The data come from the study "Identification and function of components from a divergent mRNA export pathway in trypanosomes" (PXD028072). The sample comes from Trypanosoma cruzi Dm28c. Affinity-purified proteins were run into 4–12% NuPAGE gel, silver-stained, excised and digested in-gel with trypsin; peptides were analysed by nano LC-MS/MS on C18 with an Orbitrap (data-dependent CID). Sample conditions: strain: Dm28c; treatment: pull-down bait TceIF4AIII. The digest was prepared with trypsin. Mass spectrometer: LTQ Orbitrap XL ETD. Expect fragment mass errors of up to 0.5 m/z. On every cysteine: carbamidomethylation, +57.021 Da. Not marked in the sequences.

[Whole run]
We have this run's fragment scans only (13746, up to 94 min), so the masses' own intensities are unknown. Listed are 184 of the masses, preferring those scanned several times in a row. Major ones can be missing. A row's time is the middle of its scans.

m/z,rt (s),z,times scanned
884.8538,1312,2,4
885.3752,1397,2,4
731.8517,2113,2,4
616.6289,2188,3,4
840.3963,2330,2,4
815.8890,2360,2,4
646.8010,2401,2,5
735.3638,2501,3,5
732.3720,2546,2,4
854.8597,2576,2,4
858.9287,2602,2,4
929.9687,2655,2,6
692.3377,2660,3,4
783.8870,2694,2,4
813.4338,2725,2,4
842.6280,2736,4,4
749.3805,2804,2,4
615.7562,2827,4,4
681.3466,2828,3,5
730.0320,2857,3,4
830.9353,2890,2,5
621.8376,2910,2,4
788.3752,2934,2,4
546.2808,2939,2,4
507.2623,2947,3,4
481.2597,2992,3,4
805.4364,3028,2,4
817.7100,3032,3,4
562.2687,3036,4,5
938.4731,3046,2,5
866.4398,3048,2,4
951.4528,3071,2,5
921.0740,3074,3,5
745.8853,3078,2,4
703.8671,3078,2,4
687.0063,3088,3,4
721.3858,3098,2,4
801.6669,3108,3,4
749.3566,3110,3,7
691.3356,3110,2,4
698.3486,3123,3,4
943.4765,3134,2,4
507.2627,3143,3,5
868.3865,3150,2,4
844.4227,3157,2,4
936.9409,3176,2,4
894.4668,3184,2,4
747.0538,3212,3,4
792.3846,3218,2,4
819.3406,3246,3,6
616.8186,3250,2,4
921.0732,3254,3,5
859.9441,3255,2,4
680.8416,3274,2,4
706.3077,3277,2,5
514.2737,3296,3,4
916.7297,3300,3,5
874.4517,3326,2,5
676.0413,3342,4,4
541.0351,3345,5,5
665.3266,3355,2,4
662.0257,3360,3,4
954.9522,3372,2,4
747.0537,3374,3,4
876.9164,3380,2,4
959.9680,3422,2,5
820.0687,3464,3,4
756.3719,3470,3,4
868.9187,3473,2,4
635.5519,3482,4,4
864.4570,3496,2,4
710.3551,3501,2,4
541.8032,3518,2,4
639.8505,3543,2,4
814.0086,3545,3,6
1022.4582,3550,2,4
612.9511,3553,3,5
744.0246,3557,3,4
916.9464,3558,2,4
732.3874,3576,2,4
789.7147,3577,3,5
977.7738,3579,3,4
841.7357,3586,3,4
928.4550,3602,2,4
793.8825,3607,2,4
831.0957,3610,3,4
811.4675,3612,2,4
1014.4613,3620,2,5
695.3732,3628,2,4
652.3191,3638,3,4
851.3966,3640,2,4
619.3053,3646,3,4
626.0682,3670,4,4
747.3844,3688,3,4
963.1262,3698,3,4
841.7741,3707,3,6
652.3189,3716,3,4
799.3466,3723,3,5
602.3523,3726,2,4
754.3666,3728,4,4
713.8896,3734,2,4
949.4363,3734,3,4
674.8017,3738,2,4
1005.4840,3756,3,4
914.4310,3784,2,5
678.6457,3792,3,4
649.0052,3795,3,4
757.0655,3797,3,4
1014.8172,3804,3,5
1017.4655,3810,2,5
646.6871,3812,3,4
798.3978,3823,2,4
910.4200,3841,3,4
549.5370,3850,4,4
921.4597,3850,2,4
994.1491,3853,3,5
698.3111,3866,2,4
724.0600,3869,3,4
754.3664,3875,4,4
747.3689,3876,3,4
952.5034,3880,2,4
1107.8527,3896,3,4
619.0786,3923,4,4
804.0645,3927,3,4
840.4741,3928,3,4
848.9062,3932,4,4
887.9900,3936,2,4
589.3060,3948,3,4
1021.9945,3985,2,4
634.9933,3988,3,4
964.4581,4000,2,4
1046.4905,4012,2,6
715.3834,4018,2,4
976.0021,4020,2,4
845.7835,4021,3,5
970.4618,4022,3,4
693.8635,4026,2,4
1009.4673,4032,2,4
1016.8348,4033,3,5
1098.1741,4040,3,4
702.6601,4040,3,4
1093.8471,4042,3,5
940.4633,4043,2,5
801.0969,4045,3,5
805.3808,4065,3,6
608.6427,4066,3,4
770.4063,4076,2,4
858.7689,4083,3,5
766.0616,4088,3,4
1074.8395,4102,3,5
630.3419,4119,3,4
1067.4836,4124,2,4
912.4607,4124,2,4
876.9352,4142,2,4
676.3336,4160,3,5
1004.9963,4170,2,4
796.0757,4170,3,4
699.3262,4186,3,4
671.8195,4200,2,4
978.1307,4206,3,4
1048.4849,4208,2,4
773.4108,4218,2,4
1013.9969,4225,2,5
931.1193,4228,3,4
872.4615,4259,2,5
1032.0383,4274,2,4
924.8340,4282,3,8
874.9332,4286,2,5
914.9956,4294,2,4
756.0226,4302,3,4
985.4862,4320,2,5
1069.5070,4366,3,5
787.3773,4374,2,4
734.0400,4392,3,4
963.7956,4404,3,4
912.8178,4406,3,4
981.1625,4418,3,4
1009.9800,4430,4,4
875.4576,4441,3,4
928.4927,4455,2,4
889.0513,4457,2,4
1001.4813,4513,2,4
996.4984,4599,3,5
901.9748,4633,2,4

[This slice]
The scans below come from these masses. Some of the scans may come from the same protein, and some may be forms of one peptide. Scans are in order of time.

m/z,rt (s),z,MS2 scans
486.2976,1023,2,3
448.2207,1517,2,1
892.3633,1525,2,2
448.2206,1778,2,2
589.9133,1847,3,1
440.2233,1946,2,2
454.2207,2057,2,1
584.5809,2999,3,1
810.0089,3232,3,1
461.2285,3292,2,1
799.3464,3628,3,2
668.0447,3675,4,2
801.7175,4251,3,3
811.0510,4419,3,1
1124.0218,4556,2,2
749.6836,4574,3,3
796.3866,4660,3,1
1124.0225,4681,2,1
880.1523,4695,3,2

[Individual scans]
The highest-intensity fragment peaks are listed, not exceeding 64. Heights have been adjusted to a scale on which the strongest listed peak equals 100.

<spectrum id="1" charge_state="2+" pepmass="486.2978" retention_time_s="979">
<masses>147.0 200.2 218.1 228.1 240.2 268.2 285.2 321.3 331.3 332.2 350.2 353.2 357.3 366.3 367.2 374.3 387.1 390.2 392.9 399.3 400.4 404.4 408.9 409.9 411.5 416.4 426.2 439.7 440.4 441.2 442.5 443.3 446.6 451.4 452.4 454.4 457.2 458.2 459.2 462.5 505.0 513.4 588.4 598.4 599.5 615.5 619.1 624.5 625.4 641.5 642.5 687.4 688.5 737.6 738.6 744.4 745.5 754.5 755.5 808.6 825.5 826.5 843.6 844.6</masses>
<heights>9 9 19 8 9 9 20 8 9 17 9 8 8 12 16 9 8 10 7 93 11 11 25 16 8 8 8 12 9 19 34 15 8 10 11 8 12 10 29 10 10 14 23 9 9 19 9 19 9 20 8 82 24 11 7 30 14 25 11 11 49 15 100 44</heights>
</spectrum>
First choice: KK[Formyl]VEQLAK
ID confidence: 70%
Close rivals: [Formyl]-KKVEQLAK (10%); K[Formyl]KVEQLAK (5%)
The doubt is over which residue is modified.
From: Probable eukaryotic initiation factor 4A (TCDM_08391, V5ASE8)
Annotation for the leading candidate: y1 at 147.0, y2-18 at 200.2, y2 at 218.1, b2-17 at 268.2, b2 at 285.2, y3 at 331.3, b3-18 at 366.3, b3-17 at 367.2, y4 at 459.2, b4 at 513.4, y5 at 588.4, y6 at 687.4, y6 M+1 at 688.5, b6 at 754.5, b6 M+1 at 755.5, b7 at 825.5, y7 at 843.6, y7 M+1 at 844.6

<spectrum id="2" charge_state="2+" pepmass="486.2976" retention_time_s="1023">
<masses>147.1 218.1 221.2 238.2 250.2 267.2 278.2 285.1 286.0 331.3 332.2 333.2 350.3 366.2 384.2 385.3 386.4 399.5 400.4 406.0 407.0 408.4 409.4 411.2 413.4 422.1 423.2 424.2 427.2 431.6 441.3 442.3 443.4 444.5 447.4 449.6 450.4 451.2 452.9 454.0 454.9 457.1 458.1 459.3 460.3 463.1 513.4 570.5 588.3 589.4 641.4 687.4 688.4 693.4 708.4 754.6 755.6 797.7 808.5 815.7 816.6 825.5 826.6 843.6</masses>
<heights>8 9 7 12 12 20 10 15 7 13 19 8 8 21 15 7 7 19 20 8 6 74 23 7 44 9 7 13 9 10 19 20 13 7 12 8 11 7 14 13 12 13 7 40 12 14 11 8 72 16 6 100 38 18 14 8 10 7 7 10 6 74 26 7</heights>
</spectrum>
First choice: [Formyl]-KKVEQLAK
ID confidence: 75%
Close rivals: KK[Formyl]VEQLAK (10%); other (15%)
The doubt is over which residue is modified.
From: Probable eukaryotic initiation factor 4A (TCDM_08391, V5ASE8)
Annotation for the leading candidate: y1 at 147.1, y2 at 218.1, b2-18 at 267.2, y3 at 331.3, b3-18 at 366.2, b3 at 384.2, y7(2+) at 408.4, b7(2+) at 413.4, y4-17 at 442.3, y4 at 459.3, y4 M+1 at 460.3, b4 at 513.4, y5 at 588.3, y5 M+1 at 589.4, b5 at 641.4, y6 at 687.4, y6 M+1 at 688.4, b6 at 754.6, b7-17 at 808.5, y7 at 815.7, y7 M+1 at 816.6, b7 at 825.5, b7 M+1 at 826.6

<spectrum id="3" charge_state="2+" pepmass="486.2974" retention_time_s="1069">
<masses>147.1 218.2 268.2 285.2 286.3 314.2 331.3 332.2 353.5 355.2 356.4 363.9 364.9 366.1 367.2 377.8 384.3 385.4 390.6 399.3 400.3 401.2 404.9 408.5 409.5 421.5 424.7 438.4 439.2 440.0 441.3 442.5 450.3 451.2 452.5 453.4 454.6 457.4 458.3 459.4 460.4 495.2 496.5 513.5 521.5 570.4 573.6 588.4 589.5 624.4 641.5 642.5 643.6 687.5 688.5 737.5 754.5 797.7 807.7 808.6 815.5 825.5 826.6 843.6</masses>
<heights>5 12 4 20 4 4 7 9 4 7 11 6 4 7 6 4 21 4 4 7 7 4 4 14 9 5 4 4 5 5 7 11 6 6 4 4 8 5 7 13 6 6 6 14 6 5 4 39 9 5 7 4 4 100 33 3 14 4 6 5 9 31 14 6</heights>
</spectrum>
First choice: [Formyl]-KKVEQLAK
ID confidence: 90%
From: Probable eukaryotic initiation factor 4A (TCDM_08391, V5ASE8)
Annotation: y1 at 147.1, y2 at 218.2, b2-17 at 268.2, b2 at 285.2, y3-17 at 314.2, y3 at 331.3, a3 at 356.4, b3 at 384.3, b3 M+1 at 385.4, y7(2+) at 408.5, y4-18 at 441.3, y4 at 459.4, b4-18 at 495.2, y5-18 at 570.4, y5 at 588.4, y5 M+1 at 589.5, b5-17 at 624.4, b5 at 641.5, b5 M+1 at 642.5, y6 at 687.5, y6 M+1 at 688.5, b6-17 at 737.5, b6 at 754.5, y7 at 815.5, b7 at 825.5, b7 M+1 at 826.6

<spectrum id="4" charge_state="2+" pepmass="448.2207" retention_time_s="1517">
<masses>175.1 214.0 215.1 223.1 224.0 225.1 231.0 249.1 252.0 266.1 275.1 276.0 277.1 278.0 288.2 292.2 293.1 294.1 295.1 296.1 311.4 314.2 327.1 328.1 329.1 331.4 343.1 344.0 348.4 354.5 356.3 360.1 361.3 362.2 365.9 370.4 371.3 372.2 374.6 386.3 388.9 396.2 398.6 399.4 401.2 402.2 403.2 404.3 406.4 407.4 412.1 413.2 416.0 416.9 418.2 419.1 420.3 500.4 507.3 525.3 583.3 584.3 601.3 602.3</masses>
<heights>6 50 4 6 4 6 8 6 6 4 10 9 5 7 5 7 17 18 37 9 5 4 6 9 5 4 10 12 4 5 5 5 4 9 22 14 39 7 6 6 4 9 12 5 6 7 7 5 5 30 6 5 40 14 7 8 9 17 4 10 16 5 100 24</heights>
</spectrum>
First choice: FM[Oxidation]TEPVR
ID confidence: 99%
From: Probable eukaryotic initiation factor 4A (TCDM_08391, V5ASE8)
Annotation: y1 at 175.1, b2 at 295.1, y3 at 371.3, y3 M+1 at 372.2, b3 at 396.2, y4 at 500.4, b4-18 at 507.3, b4 at 525.3, y5-18 at 583.3, y5 at 601.3, y5 M+1 at 602.3

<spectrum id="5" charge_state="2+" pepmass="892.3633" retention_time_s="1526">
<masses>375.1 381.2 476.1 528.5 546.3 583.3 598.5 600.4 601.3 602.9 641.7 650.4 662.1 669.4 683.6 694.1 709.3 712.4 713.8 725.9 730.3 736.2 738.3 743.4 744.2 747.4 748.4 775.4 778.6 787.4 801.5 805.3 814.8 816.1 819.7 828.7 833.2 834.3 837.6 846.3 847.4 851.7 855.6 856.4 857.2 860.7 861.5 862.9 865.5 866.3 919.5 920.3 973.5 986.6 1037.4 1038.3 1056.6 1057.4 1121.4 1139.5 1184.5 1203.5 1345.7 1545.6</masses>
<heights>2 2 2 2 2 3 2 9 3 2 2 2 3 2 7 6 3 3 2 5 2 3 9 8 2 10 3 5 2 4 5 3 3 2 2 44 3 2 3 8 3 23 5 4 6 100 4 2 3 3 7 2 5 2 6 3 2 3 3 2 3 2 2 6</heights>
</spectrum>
First choice: FSVSCM[Oxidation]HGDM[Oxidation]PQAER
ID confidence: 90%
From: Probable eukaryotic initiation factor 4A (TCDM_08391, V5ASE8)
Annotation: y3 at 375.1, y5-17 at 583.3, y5 at 600.4, y5 M+1 at 601.3, y12(2+) at 725.9, y6 at 747.4, y6 M+1 at 748.4, y13(2+) at 775.4, b7 at 865.5, y8 at 919.5, y8 M+1 at 920.3, b9 at 1037.4, b9 M+1 at 1038.3, y9 at 1056.6, b10 at 1184.5, y10 at 1203.5

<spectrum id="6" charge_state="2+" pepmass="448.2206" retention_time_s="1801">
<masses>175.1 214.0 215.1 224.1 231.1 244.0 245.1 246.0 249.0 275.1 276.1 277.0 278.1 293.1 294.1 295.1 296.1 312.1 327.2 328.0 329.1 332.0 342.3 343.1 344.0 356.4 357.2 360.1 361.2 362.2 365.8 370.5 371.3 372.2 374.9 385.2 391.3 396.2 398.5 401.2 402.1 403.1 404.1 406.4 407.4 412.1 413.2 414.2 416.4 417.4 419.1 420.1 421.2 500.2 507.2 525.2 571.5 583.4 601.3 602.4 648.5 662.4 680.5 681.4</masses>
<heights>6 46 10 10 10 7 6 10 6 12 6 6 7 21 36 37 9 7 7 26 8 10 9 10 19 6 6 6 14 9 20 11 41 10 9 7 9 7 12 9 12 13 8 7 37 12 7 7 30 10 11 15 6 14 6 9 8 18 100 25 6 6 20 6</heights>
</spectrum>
The same precursor as scan 4, but 5 min later. Shared peaks include scan 4's b2, b3, b4, y1, y3, y4 and y5.
First choice: FM[Oxidation]TEPVR
ID confidence: 99%
From: Probable eukaryotic initiation factor 4A (TCDM_08391, V5ASE8)
Annotation: y1 at 175.1, b2 at 295.1, y3 at 371.3, y3 M+1 at 372.2, y6(2+) at 374.9, b3 at 396.2, y4 at 500.2, b4-18 at 507.2, b4 at 525.2, y5-18 at 583.4, y5 at 601.3, y5 M+1 at 602.4

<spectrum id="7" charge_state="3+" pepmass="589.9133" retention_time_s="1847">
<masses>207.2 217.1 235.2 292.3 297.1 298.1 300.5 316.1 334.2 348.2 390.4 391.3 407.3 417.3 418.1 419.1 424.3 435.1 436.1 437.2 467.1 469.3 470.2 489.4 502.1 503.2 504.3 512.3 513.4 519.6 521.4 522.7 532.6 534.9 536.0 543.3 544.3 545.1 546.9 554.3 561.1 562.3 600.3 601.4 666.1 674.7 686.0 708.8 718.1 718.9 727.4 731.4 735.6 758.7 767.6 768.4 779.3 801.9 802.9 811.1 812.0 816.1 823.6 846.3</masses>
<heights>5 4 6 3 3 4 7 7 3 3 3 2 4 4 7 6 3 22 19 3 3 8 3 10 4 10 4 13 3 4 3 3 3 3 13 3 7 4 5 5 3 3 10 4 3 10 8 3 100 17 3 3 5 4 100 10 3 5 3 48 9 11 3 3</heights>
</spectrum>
Compared with scan 5, the neutral mass is about 15.99 Da lighter. Recurring here: scan 5's y5. Moved by the same mass, divided by the ion's charge: that scan's y6 to 731.4, y12(2+) to 718.1, y13(2+) to 767.6.
First choice: FSVSCM[Oxidation]HGDMPQAER
ID confidence: 95%
From: Probable eukaryotic initiation factor 4A (TCDM_08391, V5ASE8)
Annotation: a2 at 207.2, b2 at 235.2, b3 at 334.2, y4 at 503.2, y4 M+1 at 504.3, y5 at 600.3, y5 M+1 at 601.4, y11(2+) at 674.7, y12(2+) at 718.1, y6 at 731.4, y13(2+) at 767.6, y14(2+) at 811.1, y7 at 846.3

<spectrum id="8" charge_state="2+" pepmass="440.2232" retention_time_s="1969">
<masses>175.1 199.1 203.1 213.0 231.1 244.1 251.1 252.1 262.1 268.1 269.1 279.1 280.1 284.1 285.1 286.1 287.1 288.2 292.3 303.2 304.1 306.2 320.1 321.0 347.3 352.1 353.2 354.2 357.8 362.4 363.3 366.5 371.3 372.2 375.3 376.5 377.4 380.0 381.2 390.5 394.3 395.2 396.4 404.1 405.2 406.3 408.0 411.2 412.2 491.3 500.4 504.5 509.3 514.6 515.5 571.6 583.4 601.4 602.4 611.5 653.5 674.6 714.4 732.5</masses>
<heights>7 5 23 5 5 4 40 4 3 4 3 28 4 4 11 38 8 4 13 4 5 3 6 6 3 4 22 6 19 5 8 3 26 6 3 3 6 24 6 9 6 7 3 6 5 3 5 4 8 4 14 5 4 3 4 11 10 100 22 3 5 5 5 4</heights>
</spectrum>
Against scan 6, the neutral mass is about 15.99 Da lighter. Recurring here: scan 6's y1, y3, y4 and y5. Shifted by that mass: scan 6's b2 to 279.1, b4 to 509.3.
First choice: FMTEPVR
ID confidence: 99%
From: Probable eukaryotic initiation factor 4A (TCDM_08391, V5ASE8)
Annotation: y1 at 175.1, a2 at 251.1, b2 at 279.1, y5-18(2+) at 292.3, y3-18 at 353.2, y6-18(2+) at 357.8, y3 at 371.3, y3 M+1 at 372.2, b4-18 at 491.3, y4 at 500.4, b4 at 509.3, y5-18 at 583.4, y5 at 601.4, y5 M+1 at 602.4, y6-18 at 714.4, y6 at 732.5

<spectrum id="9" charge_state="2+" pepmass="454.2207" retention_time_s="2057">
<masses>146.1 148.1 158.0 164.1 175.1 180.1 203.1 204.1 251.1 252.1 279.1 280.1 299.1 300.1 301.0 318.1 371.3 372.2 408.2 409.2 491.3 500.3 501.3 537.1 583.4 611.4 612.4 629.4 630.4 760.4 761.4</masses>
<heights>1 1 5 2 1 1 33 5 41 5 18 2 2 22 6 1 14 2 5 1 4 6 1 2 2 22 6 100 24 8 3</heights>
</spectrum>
Relative to scan 8, the neutral mass is about 28.00 Da heavier. Shared peaks include that scan's b2, y1, y3 and y4. Moved by the same mass: that scan's b4 to 537.1, y5 to 629.4, y6 to 760.4.
First choice: FMT[Formyl]EPVR
ID confidence: 90%
From: Probable eukaryotic initiation factor 4A (TCDM_08391, V5ASE8)
Annotation: y1-17 at 158.0, y1 at 175.1, a2 at 251.1, b2 at 279.1, y3 at 371.3, y3 M+1 at 372.2, b3 at 408.2, b3 M+1 at 409.2, y4 at 500.3, y4 M+1 at 501.3, b4 at 537.1, y5-18 at 611.4, y5 at 629.4, y5 M+1 at 630.4, y6 at 760.4, y6 M+1 at 761.4

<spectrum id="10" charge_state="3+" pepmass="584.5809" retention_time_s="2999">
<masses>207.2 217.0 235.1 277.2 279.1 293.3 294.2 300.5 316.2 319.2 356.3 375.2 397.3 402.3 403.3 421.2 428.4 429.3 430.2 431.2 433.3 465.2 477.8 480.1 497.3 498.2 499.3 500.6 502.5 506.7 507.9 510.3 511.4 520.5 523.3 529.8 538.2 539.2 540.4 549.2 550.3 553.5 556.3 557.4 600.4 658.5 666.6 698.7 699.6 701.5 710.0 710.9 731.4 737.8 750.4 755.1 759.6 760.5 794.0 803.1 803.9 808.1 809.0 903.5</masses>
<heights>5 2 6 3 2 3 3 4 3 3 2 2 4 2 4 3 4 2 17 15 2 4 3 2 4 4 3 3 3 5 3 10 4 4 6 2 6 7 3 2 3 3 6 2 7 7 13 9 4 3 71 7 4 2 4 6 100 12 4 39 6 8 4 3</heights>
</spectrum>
Relative to scan 7, this peptide measures about 16.00 Da lighter. Shared peaks include scan 7's b2, y5 and y6. Shifted by that mass, divided by the ion's charge: that scan's y11(2+) to 666.6, y12(2+) to 710.0, y13(2+) to 759.6, y14(2+) to 803.1.
First choice: FSVSCMHGDMPQAER
ID confidence: 99%
From: Probable eukaryotic initiation factor 4A (TCDM_08391, V5ASE8)
Annotation: b2 at 235.1, y3 at 375.2, b4 at 421.2, y5 at 600.4, y11(2+) at 666.6, y12(2+) at 710.0, y6 at 731.4, y13(2+) at 759.6, y14(2+) at 803.1, y8 at 903.5

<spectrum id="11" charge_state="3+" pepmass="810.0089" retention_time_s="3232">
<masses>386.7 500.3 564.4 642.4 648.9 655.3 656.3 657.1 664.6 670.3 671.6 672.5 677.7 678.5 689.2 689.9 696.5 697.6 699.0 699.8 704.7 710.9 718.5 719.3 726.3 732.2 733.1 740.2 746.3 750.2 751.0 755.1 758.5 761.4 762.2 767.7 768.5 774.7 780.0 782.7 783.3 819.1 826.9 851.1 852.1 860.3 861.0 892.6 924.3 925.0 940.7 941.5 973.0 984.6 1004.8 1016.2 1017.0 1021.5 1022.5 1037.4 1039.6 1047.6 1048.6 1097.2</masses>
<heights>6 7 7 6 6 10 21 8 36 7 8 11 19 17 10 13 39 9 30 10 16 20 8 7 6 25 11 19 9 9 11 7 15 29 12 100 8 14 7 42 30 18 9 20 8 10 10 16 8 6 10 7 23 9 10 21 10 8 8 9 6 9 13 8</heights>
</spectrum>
First choice: FSVSCM[Oxidation]HGDMPQAERDEIM[Oxidation]R
ID confidence: 55%
Close rivals: FSVSCM[Oxidation]HGDM[Oxidation]PQAERDEIMR (40%)
The doubt is over which residue is modified.
From: Probable eukaryotic initiation factor 4A (TCDM_08391, V5ASE8)
Annotation for the leading candidate: y4 at 564.4, y11(2+) at 696.5, y17(3+) at 699.0, y13(2+) at 782.7, y14(2+) at 851.1, y16(2+) at 1004.8, b9 at 1037.4

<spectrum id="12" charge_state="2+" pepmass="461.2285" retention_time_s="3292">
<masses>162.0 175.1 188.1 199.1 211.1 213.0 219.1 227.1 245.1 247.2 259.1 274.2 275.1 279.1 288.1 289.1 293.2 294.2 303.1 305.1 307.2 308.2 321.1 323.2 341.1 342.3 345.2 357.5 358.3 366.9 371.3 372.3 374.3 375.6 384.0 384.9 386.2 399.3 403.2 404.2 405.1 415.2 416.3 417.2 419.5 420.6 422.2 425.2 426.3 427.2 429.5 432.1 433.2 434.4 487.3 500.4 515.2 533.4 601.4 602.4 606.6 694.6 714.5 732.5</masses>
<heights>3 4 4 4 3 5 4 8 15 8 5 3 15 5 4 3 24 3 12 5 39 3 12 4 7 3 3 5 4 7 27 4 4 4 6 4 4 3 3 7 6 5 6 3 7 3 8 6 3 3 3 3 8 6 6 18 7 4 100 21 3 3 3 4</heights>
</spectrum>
Compared with scan 8, this peptide measures about 42.01 Da heavier. Recurring here: scan 8's y1, y3, y4, y5 and y6. Moved by the same mass: scan 8's b2 to 321.1.
First choice: [Acetyl]-FMTEPVR
ID confidence: 85%
Close rivals: other (15%)
From: Probable eukaryotic initiation factor 4A (TCDM_08391, V5ASE8)
Annotation: y1 at 175.1, y2 at 274.2, a2 at 293.2, b2-18 at 303.1, b2 at 321.1, y3 at 371.3, y3 M+1 at 372.3, b3-18 at 404.2, b3 at 422.2, y4 at 500.4, y5 at 601.4, y5 M+1 at 602.4, y6-18 at 714.5, y6 at 732.5

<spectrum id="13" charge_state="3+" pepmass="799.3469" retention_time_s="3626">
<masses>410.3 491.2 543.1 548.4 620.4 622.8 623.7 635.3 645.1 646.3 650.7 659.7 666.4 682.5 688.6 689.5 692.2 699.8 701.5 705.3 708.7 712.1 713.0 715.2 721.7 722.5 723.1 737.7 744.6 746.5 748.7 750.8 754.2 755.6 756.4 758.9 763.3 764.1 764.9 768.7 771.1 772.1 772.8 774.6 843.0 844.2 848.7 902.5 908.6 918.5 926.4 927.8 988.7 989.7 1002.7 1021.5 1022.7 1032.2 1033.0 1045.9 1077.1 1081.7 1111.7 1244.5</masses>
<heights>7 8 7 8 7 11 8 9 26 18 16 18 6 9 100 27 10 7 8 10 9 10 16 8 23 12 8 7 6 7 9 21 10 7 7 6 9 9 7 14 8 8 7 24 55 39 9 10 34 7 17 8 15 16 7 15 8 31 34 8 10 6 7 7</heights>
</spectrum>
Relative to scan 10, this peptide measures about 644.30 Da heavier. Shifted by that mass, divided by the ion's charge: that scan's y5 to 1244.5 (y10 here), y11(2+) to 988.7 (y16(2+) here), y12(2+) to 1032.2 (y17(2+) here), y13(2+) to 1081.7 (y18(2+) here).
First choice: FSVSCMHGDMPQAERDEIMR
ID confidence: 99%
From: Probable eukaryotic initiation factor 4A (TCDM_08391, V5ASE8)
Annotation: y6(2+) at 410.3, y4 at 548.4, y10(2+) at 622.8, y11(2+) or y17(3+) at 688.6, y13(2+) at 774.6, y14(2+) at 843.0, y15(2+) at 908.6, y16(2+) at 988.7, b17(2+) at 989.7, b9 at 1021.5, y17(2+) at 1032.2, b18(2+) at 1045.9, y18(2+) at 1081.7, b19(2+) at 1111.7, y10 at 1244.5

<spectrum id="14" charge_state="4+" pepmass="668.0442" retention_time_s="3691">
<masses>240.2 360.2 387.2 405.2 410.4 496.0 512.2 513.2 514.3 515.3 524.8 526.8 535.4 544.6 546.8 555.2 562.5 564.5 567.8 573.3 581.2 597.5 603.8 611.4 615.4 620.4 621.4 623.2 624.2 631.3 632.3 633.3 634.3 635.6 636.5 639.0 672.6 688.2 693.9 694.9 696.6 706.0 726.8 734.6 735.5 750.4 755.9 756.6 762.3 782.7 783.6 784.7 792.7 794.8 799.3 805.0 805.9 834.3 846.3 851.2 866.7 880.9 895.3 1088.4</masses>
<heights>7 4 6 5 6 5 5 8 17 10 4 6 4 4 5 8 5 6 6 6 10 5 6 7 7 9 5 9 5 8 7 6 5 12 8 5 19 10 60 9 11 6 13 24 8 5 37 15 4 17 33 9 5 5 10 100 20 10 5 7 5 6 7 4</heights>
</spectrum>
First choice: EKFSVSCMHGDM[Oxidation]PQAERDEIMR
ID confidence: 45%
Close rivals: EKFSVSCMHGDMPQAERDEIM[Oxidation]R (25%); EKFSVSCM[Oxidation]HGDMPQAERDEIMR (5%); other (25%)
The doubt is over which residue is modified.
From: Probable eukaryotic initiation factor 4A (TCDM_08391, V5ASE8), if the peptide is right
Annotation for the leading candidate: b2-18 at 240.2, b3-18 at 387.2, b3 at 405.2, y10(2+) at 623.2, y17(3+) at 693.9, y11(2+) at 696.6, y18(3+) at 726.8, y19(3+) at 755.9, y20(3+) at 805.0, b9-18 at 1088.4

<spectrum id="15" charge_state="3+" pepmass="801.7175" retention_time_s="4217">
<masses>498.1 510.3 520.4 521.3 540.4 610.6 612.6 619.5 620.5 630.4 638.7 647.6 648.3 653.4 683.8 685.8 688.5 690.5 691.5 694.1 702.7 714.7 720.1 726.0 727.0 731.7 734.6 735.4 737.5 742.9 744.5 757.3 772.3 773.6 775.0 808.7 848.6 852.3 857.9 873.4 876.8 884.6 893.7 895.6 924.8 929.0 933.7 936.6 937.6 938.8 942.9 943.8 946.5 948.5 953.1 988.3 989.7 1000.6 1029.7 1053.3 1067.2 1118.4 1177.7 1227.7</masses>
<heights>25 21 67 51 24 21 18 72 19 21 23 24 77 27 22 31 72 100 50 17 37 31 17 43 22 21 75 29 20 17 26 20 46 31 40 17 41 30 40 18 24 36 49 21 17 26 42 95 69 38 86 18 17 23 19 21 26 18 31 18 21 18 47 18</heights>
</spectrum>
First choice: RDEITVDSIM[Oxidation]QYFVAVDEEK
ID confidence: 90%
From: Probable eukaryotic initiation factor 4A (TCDM_08391, V5ASE8)
Annotation: y4 at 520.4, y5 at 619.5, y5 M+1 at 620.5, y6 at 690.5, y6 M+1 at 691.5, b6 at 714.7, b12(2+) at 734.6, y12(2+) at 744.5, y8 at 936.6, y8 M+1 at 937.6, b16(2+) at 942.9, b9 at 1029.7, y10 at 1227.7

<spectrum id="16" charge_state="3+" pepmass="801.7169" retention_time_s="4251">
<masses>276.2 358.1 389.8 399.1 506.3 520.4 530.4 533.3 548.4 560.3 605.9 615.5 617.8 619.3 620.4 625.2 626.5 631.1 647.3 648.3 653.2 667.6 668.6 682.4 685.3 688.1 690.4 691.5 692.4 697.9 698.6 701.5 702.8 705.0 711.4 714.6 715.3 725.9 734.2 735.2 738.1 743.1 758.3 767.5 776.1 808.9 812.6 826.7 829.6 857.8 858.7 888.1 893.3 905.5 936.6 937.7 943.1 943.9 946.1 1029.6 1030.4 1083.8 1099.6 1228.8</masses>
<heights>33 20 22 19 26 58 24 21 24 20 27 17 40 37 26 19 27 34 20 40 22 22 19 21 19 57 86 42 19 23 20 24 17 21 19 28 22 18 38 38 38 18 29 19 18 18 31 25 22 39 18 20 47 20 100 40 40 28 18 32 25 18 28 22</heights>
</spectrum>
Same precursor as scan 15. Shared peaks include scan 15's b6, b9, b12(2+), y4, y5, y6 and y8.
First choice: RDEITVDSIM[Oxidation]QYFVAVDEEK
ID confidence: 99%
From: Probable eukaryotic initiation factor 4A (TCDM_08391, V5ASE8)
Annotation: y2 at 276.2, b6(2+) at 358.1, y4 at 520.4, b5 at 615.5, y5 at 619.3, y11(2+) at 688.1, y6 at 690.4, y6 M+1 at 691.5, b6 at 714.6, b12(2+) at 734.2, b7 at 829.6, b14(2+) at 857.8, b15(2+) at 893.3, y8 at 936.6, y8 M+1 at 937.7, b9 at 1029.6, b9 M+1 at 1030.4, y9 at 1099.6

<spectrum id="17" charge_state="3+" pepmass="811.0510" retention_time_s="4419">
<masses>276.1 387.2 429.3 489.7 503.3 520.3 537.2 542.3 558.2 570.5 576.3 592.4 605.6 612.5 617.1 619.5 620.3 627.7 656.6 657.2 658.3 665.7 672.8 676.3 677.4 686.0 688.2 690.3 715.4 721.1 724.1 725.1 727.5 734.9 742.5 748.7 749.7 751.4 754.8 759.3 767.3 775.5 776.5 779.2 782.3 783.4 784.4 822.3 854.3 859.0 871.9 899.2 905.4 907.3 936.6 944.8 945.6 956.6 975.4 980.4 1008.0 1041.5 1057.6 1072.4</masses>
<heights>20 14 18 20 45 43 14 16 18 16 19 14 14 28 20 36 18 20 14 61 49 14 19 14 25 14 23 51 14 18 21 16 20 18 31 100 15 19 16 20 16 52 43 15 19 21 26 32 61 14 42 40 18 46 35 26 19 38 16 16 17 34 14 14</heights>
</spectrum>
Against scan 15, this peptide measures about 28.00 Da heavier. The peaks in common include scan 15's y4, y5, y6 and y8. Moved by the same mass, divided by the ion's charge: that scan's b6 to 742.5, b9 to 1057.6, b12(2+) to 748.7, b16(2+) to 956.6.
First choice: [Formyl]-RDEITVDSIM[Oxidation]QYFVAVDEEK
ID confidence: 80%
Close rivals: other (20%)
From: Probable eukaryotic initiation factor 4A (TCDM_08391, V5ASE8), if the peptide is right
Annotation: y2 at 276.1, b3 at 429.3, y4 at 520.3, b4 at 542.3, y5 at 619.5, y11(2+) at 688.2, y6 at 690.3, b6 at 742.5, b12(2+) at 748.7, b13(2+) at 822.3, b14(2+) at 871.9, b15(2+) at 907.3, y8 at 936.6, b16(2+) at 956.6, b9 at 1057.6

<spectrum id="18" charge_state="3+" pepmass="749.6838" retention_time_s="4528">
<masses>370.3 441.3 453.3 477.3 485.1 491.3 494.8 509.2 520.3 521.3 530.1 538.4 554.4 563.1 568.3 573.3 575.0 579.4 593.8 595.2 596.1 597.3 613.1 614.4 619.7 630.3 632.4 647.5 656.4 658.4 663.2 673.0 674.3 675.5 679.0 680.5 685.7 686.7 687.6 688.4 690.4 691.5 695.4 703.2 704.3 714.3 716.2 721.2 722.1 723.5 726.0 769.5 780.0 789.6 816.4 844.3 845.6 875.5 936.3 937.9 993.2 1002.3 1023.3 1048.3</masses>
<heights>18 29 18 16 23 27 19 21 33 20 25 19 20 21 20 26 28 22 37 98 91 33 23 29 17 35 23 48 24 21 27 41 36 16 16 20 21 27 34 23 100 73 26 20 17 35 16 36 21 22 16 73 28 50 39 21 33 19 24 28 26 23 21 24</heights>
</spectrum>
Compared with scan 16, this peptide measures about 156.10 Da lighter. Recurring here: scan 16's y4 and y6. Moved by the same mass, divided by the ion's charge: that scan's b12(2+) to 656.4 (b11(2+) here).
First choice: DEITVDSIM[Oxidation]QYFVAVDEEK
ID confidence: 99%
From: Probable eukaryotic initiation factor 4A (TCDM_08391, V5ASE8)
Annotation: b4-18 at 441.3, y4 at 520.3, b10(2+) at 575.0, y10(2+) at 614.4, b11-18(2+) at 647.5, b11(2+) at 656.4, y6 at 690.4, b12-18(2+) at 721.2, y7 at 789.6, y14(2+) at 845.6, y17(2+) at 1002.3

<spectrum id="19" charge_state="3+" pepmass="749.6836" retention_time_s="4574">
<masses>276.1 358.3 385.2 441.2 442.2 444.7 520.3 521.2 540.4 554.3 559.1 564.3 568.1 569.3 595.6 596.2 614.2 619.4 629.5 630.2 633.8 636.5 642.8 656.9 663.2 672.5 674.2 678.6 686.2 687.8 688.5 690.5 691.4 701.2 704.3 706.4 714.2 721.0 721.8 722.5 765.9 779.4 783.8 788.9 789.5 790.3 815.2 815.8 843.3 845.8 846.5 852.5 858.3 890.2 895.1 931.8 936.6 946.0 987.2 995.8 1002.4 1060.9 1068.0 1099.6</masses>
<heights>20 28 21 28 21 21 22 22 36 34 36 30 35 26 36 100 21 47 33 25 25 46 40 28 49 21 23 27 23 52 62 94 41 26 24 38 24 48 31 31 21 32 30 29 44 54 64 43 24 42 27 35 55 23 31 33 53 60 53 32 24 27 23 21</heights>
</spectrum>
Same precursor as scan 18. Recurring here: that scan's y4, y6, y7, y10(2+) and y14(2+).
First choice: DEITVDSIM[Oxidation]QYFVAVDEEK
ID confidence: 99%
From: Probable eukaryotic initiation factor 4A (TCDM_08391, V5ASE8)
Annotation: y2 at 276.1, b3 at 358.3, b4-18 at 441.2, y4 at 520.3, y10(2+) at 614.2, y5 at 619.4, y6-18 at 672.5, y11(2+) at 687.8, y6 at 690.5, y6 M+1 at 691.4, b13(2+) at 779.4, y7 at 789.5, b14(2+) at 815.2, y14(2+) at 845.8, y15(2+) at 895.1, y8 at 936.6, y9 at 1099.6

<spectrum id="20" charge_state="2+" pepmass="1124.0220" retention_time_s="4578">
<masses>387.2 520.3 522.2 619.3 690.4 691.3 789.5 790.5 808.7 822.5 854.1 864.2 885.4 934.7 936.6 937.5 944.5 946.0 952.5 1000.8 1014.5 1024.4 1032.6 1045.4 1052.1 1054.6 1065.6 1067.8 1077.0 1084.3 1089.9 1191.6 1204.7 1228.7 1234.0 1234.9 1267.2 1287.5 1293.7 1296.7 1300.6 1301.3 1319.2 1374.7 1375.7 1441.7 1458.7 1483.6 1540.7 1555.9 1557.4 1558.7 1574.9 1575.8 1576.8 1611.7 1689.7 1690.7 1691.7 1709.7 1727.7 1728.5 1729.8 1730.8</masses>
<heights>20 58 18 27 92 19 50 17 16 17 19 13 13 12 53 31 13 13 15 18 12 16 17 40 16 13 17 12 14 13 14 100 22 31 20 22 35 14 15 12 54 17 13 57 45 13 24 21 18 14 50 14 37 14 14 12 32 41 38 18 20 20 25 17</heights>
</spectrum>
Same neutral mass as scan 18, at another charge. The peaks in common include that scan's y4, y6 and y7.
First choice: DEITVDSIM[Oxidation]QYFVAVDEEK
ID confidence: 90%
From: Probable eukaryotic initiation factor 4A (TCDM_08391, V5ASE8)
Annotation: y3-18 at 387.2, y4 at 520.3, y5 at 619.3, y6 at 690.4, y6 M+1 at 691.3, y7 at 789.5, y7 M+1 at 790.5, y8 at 936.6, y8 M+1 at 937.5, b11-18 at 1293.7, y11 at 1374.7, y11 M+1 at 1375.7, b12-17 at 1441.7, b12 at 1458.7, b13-17 at 1540.7, y13 at 1574.9, y13 M+1 at 1575.8, b14-17 at 1611.7, y14 at 1689.7, y14 M+1 at 1690.7, b15-18 at 1709.7

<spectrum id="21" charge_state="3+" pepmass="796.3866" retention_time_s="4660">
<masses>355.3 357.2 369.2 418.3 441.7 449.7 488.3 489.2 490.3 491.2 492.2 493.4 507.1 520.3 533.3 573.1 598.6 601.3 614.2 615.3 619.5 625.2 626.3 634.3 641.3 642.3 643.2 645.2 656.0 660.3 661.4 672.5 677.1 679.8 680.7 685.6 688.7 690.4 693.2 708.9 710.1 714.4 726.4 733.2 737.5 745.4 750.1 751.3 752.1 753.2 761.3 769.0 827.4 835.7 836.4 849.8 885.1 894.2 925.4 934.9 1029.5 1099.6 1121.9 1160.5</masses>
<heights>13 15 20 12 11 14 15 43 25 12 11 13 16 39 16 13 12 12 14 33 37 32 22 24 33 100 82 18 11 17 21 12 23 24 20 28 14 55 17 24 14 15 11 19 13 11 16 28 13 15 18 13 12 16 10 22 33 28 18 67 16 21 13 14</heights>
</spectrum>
Compared with scan 16, this peptide measures about 15.99 Da lighter. The peaks in common include that scan's b5, b6, y4, y5, y6 and y9. Shifted by that mass, divided by the ion's charge: scan 16's b12(2+) to 726.4, b14(2+) to 849.8, b15(2+) to 885.1, y11(2+) to 679.8.
First choice: RDEITVDSIMQYFVAVDEEK
ID confidence: 90%
From: Probable eukaryotic initiation factor 4A (TCDM_08391, V5ASE8)
Annotation: y4 at 520.3, y5-18 at 601.3, b5 at 615.3, y5 at 619.5, y11(2+) at 679.8, y6 at 690.4, b6 at 714.4, b12(2+) at 726.4, b14(2+) at 849.8, b15(2+) at 885.1, b16(2+) at 934.9, y9 at 1099.6, b10 at 1160.5

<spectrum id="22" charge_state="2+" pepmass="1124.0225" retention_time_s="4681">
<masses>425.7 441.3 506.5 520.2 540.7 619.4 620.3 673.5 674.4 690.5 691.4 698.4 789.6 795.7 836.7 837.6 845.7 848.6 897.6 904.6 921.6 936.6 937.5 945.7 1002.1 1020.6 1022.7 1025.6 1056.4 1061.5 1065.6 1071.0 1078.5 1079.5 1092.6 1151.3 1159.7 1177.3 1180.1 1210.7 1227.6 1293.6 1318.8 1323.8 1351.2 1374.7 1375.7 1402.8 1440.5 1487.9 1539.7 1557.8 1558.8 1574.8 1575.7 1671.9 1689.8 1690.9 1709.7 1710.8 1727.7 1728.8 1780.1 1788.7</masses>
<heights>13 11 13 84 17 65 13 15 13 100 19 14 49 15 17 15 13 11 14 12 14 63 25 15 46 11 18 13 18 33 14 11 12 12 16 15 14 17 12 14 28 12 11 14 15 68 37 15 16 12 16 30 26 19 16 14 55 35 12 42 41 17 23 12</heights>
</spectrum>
Same neutral mass as scan 18, in a different charge state, but 3 min later. The peaks in common include scan 18's y4, y6, y7, y14(2+) and y17(2+).
First choice: DEITVDSIM[Oxidation]QYFVAVDEEK
ID confidence: 99%
From: Probable eukaryotic initiation factor 4A (TCDM_08391, V5ASE8)
Annotation: b4-18 at 441.3, y4 at 520.2, y5 at 619.4, y5 M+1 at 620.3, b6 at 673.5, y6 at 690.5, y6 M+1 at 691.4, y7 at 789.6, y14(2+) at 845.7, y8 at 936.6, y8 M+1 at 937.5, y16(2+) at 945.7, y17(2+) at 1002.1, b9 at 1020.6, y10-17 at 1210.7, y10 at 1227.6, b11-18 at 1293.6, y11 at 1374.7, y11 M+1 at 1375.7, y12 at 1487.9, b13-18 at 1539.7, b13 at 1557.8, b13 M+1 at 1558.8, y13 at 1574.8, y13 M+1 at 1575.7, y14 at 1689.8, y14 M+1 at 1690.9, b15-17 at 1710.8, b15 at 1727.7, b15 M+1 at 1728.8, y15 at 1788.7

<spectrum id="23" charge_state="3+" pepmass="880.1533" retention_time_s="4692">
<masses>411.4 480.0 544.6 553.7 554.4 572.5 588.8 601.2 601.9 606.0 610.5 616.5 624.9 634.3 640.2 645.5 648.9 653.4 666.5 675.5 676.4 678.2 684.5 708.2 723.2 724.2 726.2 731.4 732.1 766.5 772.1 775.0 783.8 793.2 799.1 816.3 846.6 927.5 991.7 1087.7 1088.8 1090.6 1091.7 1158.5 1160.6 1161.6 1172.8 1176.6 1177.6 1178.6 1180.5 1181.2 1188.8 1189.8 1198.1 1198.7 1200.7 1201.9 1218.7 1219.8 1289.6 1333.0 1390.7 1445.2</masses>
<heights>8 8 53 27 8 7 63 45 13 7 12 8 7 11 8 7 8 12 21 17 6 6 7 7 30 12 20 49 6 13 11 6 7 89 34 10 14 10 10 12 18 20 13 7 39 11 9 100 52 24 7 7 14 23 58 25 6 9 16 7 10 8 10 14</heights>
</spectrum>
First choice: MIPPLQVVLVSATLPVDVLEM[Oxidation]TEK
ID confidence: 90%
From: Probable eukaryotic initiation factor 4A (TCDM_08391, V5ASE8)
Annotation: y10(2+) at 588.8, b12(2+) at 624.9, y11(2+) at 645.5, y5 at 653.4, b13-18(2+) at 666.5, b13(2+) at 675.5, b14-18(2+) at 723.2, y13(2+) at 731.4, b14(2+) at 732.1, y6 or y14-17(2+) at 766.5, y14(2+) at 775.0, b9 at 991.7, b10 at 1090.6, b10 M+1 at 1091.7, y10-18 at 1158.5, b11-17 at 1160.6, b11-17 M+1 at 1161.6, y10 at 1176.6, y22-18(2+) at 1188.8, y22(2+) at 1198.1, y11 at 1289.6, y12 at 1390.7

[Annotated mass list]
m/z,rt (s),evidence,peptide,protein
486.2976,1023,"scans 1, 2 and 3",[Formyl]-KKVEQLAK,Probable eukaryotic initiation factor 4A (V5ASE8)
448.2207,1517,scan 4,FM[Oxidation]TEPVR,Probable eukaryotic initiation factor 4A (V5ASE8)
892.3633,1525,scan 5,FSVSCM[Oxidation]HGDM[Oxidation]PQAER,Probable eukaryotic initiation factor 4A (V5ASE8)
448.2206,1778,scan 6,FM[Oxidation]TEPVR,Probable eukaryotic initiation factor 4A (V5ASE8)
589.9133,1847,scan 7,FSVSCM[Oxidation]HGDMPQAER,Probable eukaryotic initiation factor 4A (V5ASE8)
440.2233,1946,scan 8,FMTEPVR,Probable eukaryotic initiation factor 4A (V5ASE8)
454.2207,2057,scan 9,FMT[Formyl]EPVR,Probable eukaryotic initiation factor 4A (V5ASE8)
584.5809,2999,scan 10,FSVSCMHGDMPQAER,Probable eukaryotic initiation factor 4A (V5ASE8)
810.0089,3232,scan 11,FSVSCM[Oxidation]HGDMPQAERDEIM[Oxidation]R (site uncertain),Probable eukaryotic initiation factor 4A (V5ASE8)
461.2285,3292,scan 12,[Acetyl]-FMTEPVR,Probable eukaryotic initiation factor 4A (V5ASE8)
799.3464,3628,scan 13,FSVSCMHGDMPQAERDEIMR,Probable eukaryotic initiation factor 4A (V5ASE8)
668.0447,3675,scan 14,EKFSVSCMHGDM[Oxidation]PQAERDEIMR (only a guess),"Probable eukaryotic initiation factor 4A (V5ASE8), if the peptide is right"
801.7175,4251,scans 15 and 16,RDEITVDSIM[Oxidation]QYFVAVDEEK,Probable eukaryotic initiation factor 4A (V5ASE8)
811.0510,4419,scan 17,[Formyl]-RDEITVDSIM[Oxidation]QYFVAVDEEK (uncertain),"Probable eukaryotic initiation factor 4A (V5ASE8), if the peptide is right"
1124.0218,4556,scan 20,DEITVDSIM[Oxidation]QYFVAVDEEK,Probable eukaryotic initiation factor 4A (V5ASE8)
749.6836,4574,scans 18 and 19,DEITVDSIM[Oxidation]QYFVAVDEEK,Probable eukaryotic initiation factor 4A (V5ASE8)
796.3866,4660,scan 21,RDEITVDSIMQYFVAVDEEK,Probable eukaryotic initiation factor 4A (V5ASE8)
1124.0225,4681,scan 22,DEITVDSIM[Oxidation]QYFVAVDEEK,Probable eukaryotic initiation factor 4A (V5ASE8)
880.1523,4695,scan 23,MIPPLQVVLVSATLPVDVLEM[Oxidation]TEK,Probable eukaryotic initiation factor 4A (V5ASE8)

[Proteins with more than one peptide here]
- Scans 1, 2, 3, 4, 5, 6, 7, 8, 9, 10, 11, 12, 13, 15, 16, 18, 19, 20, 21, 22 and 23: 7 peptides of Probable eukaryotic initiation factor 4A (TCDM_08391, V5ASE8). These scans cover residues 192-222, 227-246, 272-279 and 286-305 of its 395 residues. Scans 14 and 17 may belong here too.